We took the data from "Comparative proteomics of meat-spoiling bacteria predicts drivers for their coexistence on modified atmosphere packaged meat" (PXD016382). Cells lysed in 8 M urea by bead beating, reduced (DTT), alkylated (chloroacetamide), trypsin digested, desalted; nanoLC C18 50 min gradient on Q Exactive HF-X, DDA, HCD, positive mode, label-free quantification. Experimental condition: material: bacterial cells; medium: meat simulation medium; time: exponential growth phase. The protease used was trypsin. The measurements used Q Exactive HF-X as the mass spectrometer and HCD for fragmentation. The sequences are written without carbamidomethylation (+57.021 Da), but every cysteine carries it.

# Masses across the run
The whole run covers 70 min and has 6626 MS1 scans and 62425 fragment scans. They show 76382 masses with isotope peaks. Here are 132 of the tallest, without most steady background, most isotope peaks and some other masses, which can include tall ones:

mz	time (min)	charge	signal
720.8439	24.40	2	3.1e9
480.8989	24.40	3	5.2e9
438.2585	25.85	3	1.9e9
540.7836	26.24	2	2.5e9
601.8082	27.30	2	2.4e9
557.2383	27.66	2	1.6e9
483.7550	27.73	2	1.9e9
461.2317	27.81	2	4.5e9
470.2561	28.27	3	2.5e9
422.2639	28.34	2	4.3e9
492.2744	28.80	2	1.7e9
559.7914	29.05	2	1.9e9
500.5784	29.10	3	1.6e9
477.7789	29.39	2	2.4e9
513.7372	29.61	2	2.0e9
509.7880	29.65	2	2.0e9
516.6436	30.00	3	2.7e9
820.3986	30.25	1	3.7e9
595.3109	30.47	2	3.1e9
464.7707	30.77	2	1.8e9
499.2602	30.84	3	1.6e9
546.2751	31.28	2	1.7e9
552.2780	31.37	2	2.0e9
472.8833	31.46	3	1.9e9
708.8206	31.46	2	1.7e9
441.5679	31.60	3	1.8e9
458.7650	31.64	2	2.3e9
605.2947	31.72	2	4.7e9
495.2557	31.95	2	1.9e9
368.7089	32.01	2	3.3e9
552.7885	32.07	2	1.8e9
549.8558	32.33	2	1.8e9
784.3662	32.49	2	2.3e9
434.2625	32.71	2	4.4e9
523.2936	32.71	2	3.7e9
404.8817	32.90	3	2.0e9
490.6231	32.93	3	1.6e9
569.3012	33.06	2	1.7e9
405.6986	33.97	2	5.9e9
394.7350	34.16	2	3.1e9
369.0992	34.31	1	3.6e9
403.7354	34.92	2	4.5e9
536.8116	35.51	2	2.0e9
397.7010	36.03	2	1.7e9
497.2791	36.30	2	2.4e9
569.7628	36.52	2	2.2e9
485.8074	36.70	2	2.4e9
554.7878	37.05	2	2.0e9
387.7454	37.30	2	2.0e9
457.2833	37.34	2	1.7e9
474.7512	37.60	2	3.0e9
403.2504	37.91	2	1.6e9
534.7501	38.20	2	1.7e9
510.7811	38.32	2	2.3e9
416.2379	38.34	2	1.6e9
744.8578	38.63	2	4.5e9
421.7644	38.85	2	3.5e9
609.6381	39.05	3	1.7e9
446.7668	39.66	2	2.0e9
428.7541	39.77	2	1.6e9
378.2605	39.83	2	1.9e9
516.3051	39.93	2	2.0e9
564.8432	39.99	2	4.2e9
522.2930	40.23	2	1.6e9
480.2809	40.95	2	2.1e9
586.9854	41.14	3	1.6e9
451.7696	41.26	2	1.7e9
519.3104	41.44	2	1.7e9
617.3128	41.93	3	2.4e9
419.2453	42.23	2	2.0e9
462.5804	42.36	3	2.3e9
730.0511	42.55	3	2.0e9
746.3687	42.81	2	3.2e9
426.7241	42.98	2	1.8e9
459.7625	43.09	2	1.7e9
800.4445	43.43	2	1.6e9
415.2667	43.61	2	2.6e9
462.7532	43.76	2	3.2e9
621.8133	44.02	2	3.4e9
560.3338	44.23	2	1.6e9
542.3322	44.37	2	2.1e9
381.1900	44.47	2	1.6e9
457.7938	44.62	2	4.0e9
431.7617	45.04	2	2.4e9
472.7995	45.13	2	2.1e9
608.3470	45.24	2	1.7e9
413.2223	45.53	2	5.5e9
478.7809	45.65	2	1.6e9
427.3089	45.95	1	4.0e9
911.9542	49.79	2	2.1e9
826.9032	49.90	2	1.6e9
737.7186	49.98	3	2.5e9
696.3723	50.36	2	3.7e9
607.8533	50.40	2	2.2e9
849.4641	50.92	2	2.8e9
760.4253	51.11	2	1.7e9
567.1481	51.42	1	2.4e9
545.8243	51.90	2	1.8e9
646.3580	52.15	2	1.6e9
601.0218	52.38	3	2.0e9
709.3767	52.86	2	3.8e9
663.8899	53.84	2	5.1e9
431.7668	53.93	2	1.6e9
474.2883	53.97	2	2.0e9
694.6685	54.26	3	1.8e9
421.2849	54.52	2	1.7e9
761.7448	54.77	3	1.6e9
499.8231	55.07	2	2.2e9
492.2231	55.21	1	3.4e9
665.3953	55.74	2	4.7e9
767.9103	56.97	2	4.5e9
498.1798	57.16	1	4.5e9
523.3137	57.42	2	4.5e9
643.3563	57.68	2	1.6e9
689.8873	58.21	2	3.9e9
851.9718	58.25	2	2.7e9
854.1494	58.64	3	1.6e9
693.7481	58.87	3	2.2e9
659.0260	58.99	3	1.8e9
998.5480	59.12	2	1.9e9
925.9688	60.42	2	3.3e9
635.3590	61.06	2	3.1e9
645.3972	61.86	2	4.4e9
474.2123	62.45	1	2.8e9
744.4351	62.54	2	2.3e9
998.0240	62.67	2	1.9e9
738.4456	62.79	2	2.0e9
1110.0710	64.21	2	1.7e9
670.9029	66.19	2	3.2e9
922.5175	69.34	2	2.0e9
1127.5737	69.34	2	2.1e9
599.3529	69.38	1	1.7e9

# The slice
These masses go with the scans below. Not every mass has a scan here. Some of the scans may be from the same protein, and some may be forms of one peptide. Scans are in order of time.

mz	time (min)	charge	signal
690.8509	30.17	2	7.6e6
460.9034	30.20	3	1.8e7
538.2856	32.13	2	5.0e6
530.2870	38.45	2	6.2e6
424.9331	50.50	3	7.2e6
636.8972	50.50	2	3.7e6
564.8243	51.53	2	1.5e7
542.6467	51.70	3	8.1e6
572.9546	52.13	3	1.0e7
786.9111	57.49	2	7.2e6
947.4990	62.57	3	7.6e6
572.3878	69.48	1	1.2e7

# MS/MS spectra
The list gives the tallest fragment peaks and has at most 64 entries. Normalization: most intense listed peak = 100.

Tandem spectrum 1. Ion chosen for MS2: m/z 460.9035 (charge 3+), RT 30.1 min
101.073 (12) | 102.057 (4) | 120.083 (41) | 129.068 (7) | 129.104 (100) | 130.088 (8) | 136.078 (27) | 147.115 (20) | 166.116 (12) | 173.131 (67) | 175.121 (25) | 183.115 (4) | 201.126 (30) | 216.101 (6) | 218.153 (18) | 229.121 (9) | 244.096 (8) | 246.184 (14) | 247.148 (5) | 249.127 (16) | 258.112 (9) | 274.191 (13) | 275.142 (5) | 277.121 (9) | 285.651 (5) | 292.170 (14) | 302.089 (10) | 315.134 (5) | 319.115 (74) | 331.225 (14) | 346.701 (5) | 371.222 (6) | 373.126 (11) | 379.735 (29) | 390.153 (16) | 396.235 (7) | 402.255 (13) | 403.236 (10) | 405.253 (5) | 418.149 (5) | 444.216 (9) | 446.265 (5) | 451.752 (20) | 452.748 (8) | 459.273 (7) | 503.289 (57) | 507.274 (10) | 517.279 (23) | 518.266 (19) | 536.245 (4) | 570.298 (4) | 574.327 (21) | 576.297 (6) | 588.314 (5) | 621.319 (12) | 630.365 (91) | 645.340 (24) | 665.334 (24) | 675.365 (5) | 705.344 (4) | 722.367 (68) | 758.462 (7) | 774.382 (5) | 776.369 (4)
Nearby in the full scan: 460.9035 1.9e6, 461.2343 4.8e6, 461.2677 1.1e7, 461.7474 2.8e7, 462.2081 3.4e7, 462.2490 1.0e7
Explained peaks: 120.083 -> imm(F); 175.121 -> y1; 665.334 -> y5; 518.266 -> y4; 274.191 -> y2; 101.073 -> imm(Q); 403.236 -> y3; 285.651 -> b5-H2O 2+; 102.057 -> imm(E); 776.369 -> y6-NH3; 570.298 -> b5-H2O
Top hit: KTEQTQFDEVR (90%)
Looks chimeric with: FEGEGGAVR (2+), giving 277.121 -> b2; 459.273 -> y5; 588.314 -> y6; 645.340 -> y7; 774.382 -> y8

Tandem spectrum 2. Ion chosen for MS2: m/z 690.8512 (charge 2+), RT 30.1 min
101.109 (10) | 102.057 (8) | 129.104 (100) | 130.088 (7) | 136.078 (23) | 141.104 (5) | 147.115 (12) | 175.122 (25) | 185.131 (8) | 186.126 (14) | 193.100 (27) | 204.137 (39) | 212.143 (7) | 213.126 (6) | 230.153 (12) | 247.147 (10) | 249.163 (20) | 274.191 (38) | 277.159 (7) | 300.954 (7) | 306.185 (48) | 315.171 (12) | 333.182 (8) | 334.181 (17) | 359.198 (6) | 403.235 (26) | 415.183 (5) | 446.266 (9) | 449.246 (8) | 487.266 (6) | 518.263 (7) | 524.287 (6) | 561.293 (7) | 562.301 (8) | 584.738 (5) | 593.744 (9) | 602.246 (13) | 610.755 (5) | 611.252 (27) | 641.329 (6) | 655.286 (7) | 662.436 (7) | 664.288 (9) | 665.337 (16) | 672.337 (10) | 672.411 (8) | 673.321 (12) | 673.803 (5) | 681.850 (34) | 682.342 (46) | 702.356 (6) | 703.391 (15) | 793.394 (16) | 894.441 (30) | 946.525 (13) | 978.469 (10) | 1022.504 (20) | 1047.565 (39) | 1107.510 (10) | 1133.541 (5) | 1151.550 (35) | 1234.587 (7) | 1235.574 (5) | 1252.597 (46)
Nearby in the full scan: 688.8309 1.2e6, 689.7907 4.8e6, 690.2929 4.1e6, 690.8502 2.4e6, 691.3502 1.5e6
Same neutral mass as scan 1, in a different charge state and at about the same time. Shared peaks include that scan's y1, y2, y3, y4 and y5.
Explained peaks: 682.342 -> p-NH3 2+; 1252.597 -> y10; 274.191 -> y2; 1151.550 -> y9; 681.850 -> p-H2O 2+; 894.441 -> y7; 403.235 -> y3; 175.122 -> y1; 1022.504 -> y8; 665.337 -> y5; 793.394 -> y6; 230.153 -> b2; 1107.510 -> b9; 101.109 -> a1; 978.469 -> b8; 102.057 -> imm(E); 518.263 -> y4; 212.143 -> b2-H2O; 1234.587 -> y10-H2O; 213.126 -> b2-NH3; 359.198 -> b3; 1133.541 -> y9-H2O; 1235.574 -> y10-NH3
Top hit: KTEQTQFDEVR (99%)

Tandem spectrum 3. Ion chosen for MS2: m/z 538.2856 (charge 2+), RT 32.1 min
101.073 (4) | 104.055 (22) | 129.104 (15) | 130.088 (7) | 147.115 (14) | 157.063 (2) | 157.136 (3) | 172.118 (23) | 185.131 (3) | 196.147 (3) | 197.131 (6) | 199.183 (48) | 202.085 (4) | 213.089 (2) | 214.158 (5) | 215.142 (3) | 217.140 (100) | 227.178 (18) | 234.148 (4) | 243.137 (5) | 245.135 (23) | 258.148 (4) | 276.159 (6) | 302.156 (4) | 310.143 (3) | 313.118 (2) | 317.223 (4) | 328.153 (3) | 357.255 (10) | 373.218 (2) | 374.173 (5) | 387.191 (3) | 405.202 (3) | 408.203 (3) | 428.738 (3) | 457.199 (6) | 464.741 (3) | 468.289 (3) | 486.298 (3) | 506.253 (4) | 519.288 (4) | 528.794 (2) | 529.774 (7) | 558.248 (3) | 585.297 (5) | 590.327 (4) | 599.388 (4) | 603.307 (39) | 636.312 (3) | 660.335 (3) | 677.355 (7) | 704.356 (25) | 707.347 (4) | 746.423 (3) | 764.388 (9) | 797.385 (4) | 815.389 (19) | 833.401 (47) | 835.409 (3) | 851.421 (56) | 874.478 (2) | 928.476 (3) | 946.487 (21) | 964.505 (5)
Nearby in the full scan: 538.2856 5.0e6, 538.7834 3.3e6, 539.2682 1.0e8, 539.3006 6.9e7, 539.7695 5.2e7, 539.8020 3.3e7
Explained peaks: 104.055 -> imm(M); 129.104 -> y1-H2O; 147.115 -> y1; 357.255 -> y3; 529.774 -> p-NH3 2+; 130.088 -> y1-NH3; 101.073 -> imm(Q); 202.085 -> b2; 599.388 -> y5; 746.423 -> y6; 468.289 -> y4-H2O; 486.298 -> y4; 428.738 -> y7-H2O 2+; 874.478 -> y7; 313.118 -> b3-NH3
Top hit: SNQM(ox)IEPIK (90%)

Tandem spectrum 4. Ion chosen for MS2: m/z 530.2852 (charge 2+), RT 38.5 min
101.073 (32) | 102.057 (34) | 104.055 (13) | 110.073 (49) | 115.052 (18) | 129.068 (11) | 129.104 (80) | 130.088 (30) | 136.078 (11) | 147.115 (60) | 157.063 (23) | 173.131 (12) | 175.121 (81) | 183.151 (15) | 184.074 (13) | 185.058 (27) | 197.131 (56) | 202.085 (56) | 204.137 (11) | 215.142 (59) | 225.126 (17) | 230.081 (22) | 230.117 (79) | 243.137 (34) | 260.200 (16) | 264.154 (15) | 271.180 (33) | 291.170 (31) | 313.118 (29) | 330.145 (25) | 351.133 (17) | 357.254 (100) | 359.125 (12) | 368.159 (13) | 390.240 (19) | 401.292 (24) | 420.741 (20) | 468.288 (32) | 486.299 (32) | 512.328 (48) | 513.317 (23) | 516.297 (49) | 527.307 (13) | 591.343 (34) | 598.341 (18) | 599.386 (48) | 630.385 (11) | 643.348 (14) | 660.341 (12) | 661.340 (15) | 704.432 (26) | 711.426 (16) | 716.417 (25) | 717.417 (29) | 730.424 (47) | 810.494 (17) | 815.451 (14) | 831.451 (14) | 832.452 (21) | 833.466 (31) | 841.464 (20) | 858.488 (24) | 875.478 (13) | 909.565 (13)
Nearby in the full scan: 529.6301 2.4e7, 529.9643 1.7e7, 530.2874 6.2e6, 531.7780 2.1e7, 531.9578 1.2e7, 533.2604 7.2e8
Against scan 3, this peptide measures about 16.00 Da lighter. The peaks in common include that scan's b2, y1, y3, y4 and y5. Shifted by that mass: scan 3's y6 to 730.424, y7 to 858.488.
Explained peaks: 357.254 -> y3; 129.104 -> y1-H2O; 147.115 -> y1; 202.085 -> b2; 599.386 -> y5; 730.424 -> y6; 102.057 -> imm(E); 468.288 -> y4-H2O; 101.073 -> imm(Q); 486.299 -> y4; 130.088 -> y1-NH3; 313.118 -> b3-NH3; 185.058 -> b2-NH3; 330.145 -> b3; 858.488 -> y7; 420.741 -> y7-H2O 2+; 841.464 -> y7-NH3; 260.200 -> y2; 104.055 -> imm(M); 184.074 -> b2-H2O
Top hit: SNQMIEPIK (99%)

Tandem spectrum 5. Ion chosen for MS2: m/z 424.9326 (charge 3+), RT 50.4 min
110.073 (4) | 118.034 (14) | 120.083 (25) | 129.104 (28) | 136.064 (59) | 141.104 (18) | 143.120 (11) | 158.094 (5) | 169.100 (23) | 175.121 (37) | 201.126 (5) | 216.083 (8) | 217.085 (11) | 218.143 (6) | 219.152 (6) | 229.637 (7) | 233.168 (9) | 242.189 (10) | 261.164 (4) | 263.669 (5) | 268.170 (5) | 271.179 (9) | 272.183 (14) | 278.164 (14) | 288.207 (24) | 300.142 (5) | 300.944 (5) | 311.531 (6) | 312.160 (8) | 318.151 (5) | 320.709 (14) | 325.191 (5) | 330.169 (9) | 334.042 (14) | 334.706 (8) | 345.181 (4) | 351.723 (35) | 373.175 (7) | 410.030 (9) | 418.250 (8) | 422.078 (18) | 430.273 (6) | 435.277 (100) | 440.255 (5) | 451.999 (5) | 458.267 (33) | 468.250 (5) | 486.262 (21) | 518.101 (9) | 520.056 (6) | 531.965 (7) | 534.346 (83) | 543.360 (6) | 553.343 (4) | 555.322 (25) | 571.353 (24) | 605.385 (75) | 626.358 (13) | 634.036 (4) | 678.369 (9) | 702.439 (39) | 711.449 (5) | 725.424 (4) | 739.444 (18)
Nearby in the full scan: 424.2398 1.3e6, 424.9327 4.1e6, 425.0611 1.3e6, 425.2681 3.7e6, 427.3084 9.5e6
Explained peaks: 435.277 -> y3; 534.346 -> y4; 605.385 -> y5; 702.439 -> y6; 175.121 -> y1; 351.723 -> y6 2+; 458.267 -> b4; 120.083 -> imm(F); 571.353 -> b5; 288.207 -> y2; 169.100 -> PA internal; 739.444 -> b7; 141.104 -> PA-CO internal; 217.085 -> TD internal; 242.189 -> b2; 330.169 -> TDI internal; 233.168 -> FI-CO internal; 271.179 -> y2-NH3; 334.706 -> b6 2+; 418.250 -> y3-NH3; 312.160 -> TDI-H2O internal; 229.637 -> b4 2+; 543.360 -> a5; 218.143 -> y3 2+; 430.273 -> a4; 440.255 -> b4-H2O; 268.170 -> PAV internal; 711.449 -> a7; 158.094 -> y1-NH3; 261.164 -> FI internal; 345.181 -> KTD internal; 553.343 -> b5-H2O
Top hit: IKTDIPAVFIR (98%)

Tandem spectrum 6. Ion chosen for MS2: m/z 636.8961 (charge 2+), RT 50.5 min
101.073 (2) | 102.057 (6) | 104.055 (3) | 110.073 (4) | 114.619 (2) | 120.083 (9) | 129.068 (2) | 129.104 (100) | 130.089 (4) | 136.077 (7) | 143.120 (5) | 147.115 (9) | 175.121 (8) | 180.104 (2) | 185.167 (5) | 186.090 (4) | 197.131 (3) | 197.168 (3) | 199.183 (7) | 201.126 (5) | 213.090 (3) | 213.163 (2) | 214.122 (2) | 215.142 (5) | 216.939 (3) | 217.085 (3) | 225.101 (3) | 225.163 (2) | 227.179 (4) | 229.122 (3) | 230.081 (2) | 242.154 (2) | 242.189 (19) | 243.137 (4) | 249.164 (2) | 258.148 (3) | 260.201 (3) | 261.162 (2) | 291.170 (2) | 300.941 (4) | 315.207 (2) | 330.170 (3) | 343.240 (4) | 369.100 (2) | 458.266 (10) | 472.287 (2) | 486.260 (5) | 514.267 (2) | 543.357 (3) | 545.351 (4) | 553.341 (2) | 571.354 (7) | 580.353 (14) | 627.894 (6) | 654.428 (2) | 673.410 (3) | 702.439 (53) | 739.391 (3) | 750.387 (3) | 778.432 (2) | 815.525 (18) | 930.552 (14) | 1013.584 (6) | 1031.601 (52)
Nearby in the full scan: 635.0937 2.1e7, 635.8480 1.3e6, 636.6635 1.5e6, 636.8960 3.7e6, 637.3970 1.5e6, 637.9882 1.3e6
The same neutral mass as scan 5, in a different charge state and at about the same time. Shared peaks include that scan's b2, b4, b5, y1 and y6.
Explained peaks: 702.439 -> y6; 1031.601 -> y9; 242.189 -> b2; 815.525 -> y7; 580.353 -> y10 2+; 930.552 -> y8; 458.266 -> b4; 120.083 -> imm(F); 175.121 -> y1; 571.354 -> b5; 627.894 -> p-H2O 2+; 1013.584 -> y9-H2O; 201.126 -> DI-CO internal; 343.240 -> b3; 229.122 -> DI internal; 330.170 -> TDI internal; 217.085 -> TD internal; 543.357 -> a5; 553.341 -> b5-H2O; 261.162 -> FI internal; 225.163 -> b2-NH3
Top hit: IKTDIPAVFIR (99%)

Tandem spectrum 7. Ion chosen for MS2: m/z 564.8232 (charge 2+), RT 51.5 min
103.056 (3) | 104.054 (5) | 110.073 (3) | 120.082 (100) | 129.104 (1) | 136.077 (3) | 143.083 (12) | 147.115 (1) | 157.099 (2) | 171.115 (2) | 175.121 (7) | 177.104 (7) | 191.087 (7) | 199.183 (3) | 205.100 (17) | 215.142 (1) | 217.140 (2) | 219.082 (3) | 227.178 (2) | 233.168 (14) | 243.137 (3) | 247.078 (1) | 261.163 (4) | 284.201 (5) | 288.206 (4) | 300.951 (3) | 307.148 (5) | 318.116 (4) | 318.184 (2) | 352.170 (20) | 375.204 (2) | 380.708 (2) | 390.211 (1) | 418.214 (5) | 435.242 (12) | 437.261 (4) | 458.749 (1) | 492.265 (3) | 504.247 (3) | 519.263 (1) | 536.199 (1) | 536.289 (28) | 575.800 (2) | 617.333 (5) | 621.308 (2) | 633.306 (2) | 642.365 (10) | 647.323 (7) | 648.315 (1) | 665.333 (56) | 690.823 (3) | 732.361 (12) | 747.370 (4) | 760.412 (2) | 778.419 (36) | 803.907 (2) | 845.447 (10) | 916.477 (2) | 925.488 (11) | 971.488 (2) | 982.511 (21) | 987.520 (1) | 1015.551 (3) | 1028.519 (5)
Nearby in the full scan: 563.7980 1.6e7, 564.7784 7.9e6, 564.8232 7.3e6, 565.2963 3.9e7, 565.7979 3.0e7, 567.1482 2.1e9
Explained peaks: 732.361 -> y6; 845.447 -> y7; 175.121 -> y1; 617.333 -> y5; 284.201 -> b3; 1015.551 -> y9; 504.247 -> y4; 375.204 -> y3; 171.115 -> b2
Top hit: LGIIDIEAER (90%)

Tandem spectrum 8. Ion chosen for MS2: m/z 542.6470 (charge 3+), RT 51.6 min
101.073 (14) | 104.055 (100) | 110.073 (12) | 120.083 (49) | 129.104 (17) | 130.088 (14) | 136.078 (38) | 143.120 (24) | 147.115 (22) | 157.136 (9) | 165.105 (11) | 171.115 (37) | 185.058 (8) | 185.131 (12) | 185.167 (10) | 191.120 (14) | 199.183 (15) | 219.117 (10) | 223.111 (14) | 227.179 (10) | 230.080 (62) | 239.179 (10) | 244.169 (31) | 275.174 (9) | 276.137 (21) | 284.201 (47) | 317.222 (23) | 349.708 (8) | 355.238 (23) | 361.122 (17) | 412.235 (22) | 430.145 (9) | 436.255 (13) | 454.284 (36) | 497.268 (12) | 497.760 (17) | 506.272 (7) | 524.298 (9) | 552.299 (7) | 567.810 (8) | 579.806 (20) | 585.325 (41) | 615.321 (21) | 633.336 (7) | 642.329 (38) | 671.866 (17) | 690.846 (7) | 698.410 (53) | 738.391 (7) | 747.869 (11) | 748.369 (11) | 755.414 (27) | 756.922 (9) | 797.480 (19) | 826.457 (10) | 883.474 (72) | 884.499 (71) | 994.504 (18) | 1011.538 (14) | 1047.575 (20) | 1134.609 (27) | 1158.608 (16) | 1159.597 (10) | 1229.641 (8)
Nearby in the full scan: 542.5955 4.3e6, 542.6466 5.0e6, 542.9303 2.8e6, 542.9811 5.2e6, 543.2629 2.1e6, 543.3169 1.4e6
Explained peaks: 883.474 -> y8; 120.083 -> imm(F); 284.201 -> b3; 642.329 -> y5; 171.115 -> b2; 755.414 -> y6; 143.120 -> a2; 355.238 -> GILA internal; 412.235 -> y3; 147.115 -> y1; 615.321 -> y11 2+; 579.806 -> y10 2+; 994.504 -> y9-NH3; 671.866 -> y12 2+; 497.760 -> y9-NH3 2+; 129.104 -> y1-H2O; 1158.608 -> y10; 101.073 -> imm(Q); 1011.538 -> y9; 130.088 -> y1-NH3; 110.073 -> imm(H); 497.268 -> y9-H2O 2+; 826.457 -> y7; 756.922 -> y14 2+; 275.174 -> y2; 1229.641 -> y11; 506.272 -> y9 2+; 738.391 -> y6-NH3
Top hit: IGILAFQGAITEHQK (99%)

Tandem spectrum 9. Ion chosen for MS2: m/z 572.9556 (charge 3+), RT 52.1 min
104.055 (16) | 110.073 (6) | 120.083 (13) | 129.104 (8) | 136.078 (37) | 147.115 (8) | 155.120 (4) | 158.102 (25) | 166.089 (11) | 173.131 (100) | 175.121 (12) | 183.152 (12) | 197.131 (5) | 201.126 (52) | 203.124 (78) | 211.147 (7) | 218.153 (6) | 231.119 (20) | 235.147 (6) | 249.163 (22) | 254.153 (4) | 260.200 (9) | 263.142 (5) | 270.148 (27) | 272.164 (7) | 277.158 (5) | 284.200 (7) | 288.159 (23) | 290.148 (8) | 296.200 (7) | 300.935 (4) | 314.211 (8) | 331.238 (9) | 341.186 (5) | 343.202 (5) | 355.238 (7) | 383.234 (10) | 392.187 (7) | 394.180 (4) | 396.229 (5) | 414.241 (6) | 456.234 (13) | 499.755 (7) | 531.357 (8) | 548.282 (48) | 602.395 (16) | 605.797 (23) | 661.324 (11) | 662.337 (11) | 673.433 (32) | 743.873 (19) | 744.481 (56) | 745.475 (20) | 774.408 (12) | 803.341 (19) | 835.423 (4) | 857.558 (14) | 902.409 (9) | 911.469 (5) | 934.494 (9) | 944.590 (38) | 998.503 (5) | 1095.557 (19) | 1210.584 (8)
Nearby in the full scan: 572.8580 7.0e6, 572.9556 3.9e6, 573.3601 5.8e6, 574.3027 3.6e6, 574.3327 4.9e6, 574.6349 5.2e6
Explained peaks: 203.124 -> a2; 548.282 -> y9 2+; 136.078 -> imm(Y); 605.797 -> y10 2+; 231.119 -> b2; 743.873 -> y12 2+; 1095.557 -> y9; 104.055 -> imm(M); 456.234 -> y7 2+; 774.408 -> y6; 175.121 -> y1; 661.324 -> y5; 662.337 -> y11 2+; 1210.584 -> y10; 290.148 -> y2; 392.187 -> YID internal; 499.755 -> y8 2+; 110.073 -> imm(H); 998.503 -> y8; 911.469 -> y7; 394.180 -> b3
Top hit: MVYIDPSHLELEDR (99%)
Looks chimeric with: SLSIAAASIIAK (2+), giving 147.115 -> y1; 201.126 -> b2; 218.153 -> y2; 288.159 -> b3; 331.238 -> y3; 531.357 -> y5; 602.395 -> y6; 673.433 -> y7; 857.558 -> y9; 944.590 -> y10

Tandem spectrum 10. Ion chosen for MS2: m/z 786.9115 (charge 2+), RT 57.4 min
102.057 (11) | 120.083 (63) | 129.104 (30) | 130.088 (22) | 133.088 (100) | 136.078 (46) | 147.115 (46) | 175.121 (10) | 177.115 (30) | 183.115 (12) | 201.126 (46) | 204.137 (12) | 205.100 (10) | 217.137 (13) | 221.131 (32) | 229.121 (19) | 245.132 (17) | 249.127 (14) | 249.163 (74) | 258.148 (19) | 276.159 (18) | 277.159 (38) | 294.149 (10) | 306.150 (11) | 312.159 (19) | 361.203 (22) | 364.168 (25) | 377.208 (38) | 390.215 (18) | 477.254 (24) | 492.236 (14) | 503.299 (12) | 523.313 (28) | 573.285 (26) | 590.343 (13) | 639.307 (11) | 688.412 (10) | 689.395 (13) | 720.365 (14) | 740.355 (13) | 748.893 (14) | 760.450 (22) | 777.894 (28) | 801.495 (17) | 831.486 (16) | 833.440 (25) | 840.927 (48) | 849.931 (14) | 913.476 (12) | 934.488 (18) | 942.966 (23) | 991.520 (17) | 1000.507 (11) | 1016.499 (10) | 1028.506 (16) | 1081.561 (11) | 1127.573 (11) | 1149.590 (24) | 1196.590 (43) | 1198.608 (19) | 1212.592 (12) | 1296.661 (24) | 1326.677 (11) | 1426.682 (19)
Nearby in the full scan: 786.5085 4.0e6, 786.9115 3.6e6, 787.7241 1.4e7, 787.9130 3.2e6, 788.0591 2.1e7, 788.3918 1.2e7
Explained peaks: 249.163 -> a2; 120.083 -> imm(F); 147.115 -> y1; 136.078 -> imm(Y); 277.159 -> b2; 129.104 -> y1-H2O; 364.168 -> y3; 477.254 -> y4; 1149.590 -> y11; 1296.661 -> y12; 130.088 -> y1-NH3; 760.450 -> y7; 991.520 -> y9; 831.486 -> y8; 590.343 -> y5; 204.137 -> y2; 306.150 -> FGT internal
Top hit: YIFGTCAGLILCGK (99%)

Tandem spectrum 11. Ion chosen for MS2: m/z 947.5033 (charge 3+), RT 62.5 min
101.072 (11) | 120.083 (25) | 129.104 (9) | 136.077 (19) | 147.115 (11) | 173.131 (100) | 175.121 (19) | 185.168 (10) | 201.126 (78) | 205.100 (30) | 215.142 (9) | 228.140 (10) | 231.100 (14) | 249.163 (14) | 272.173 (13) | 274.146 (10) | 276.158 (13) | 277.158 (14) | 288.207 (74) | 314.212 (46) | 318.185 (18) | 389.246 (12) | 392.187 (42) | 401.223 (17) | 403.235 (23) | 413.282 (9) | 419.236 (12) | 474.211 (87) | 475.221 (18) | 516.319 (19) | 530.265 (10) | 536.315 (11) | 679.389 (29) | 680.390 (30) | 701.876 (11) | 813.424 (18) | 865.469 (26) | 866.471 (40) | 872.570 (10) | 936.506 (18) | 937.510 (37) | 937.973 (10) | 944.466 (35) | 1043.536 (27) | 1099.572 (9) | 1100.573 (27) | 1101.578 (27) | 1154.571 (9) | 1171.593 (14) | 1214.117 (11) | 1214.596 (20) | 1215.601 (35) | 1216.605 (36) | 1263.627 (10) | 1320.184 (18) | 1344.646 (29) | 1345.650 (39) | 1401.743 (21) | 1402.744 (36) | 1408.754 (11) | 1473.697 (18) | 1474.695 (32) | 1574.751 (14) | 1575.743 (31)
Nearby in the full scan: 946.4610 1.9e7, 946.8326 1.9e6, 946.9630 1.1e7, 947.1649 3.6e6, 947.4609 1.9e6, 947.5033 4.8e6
Explained peaks: 173.131 -> a2; 201.126 -> b2; 314.212 -> b3; 944.466 -> y7; 1043.536 -> y8; 120.083 -> imm(F); 136.077 -> imm(Y); 813.424 -> y6; 1171.593 -> y9; 276.158 -> y2; 389.246 -> y3; 536.315 -> y4; 101.072 -> imm(Q); 147.115 -> y1; 129.104 -> y1-H2O; 413.282 -> b4; 1154.571 -> y9-NH3
Top hit: TVLVTSFHPELTDNLQVMNYFIEK at M+2 (70%) or TVLVTSFHPELTDN(deam)LQVMNYFIEK at M+1 (20%)

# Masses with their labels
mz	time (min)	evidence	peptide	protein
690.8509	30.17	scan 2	KTEQTQFDEVR	pdxT
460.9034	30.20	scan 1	KTEQTQFDEVR	pdxT
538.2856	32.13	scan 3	SNQM(ox)IEPIK	pdxT
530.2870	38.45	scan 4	SNQMIEPIK	pdxT
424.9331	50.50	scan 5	IKTDIPAVFIR	pdxT
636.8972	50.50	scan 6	IKTDIPAVFIR	pdxT
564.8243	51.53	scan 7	LGIIDIEAER	pdxT
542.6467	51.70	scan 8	IGILAFQGAITEHQK	pdxT
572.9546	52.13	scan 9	MVYIDPSHLELEDR	rpsE
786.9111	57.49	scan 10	YIFGTCAGLILCGK	pdxT
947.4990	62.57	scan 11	TVLVTSFHPELTDNLQVMNYFIEK at M+2 (uncertain)	pdxT
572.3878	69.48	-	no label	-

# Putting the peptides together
- Scans 1, 2, 3, 4, 5, 6, 7, 8, 10 and 11: 7 peptides of Pyridoxal 5'-phosphate synthase subunit PdxT (pdxT, A0AAW9K801). These scans cover residues 3-17, 57-65, 73-107, 126-136 and 164-187 of its 191 residues.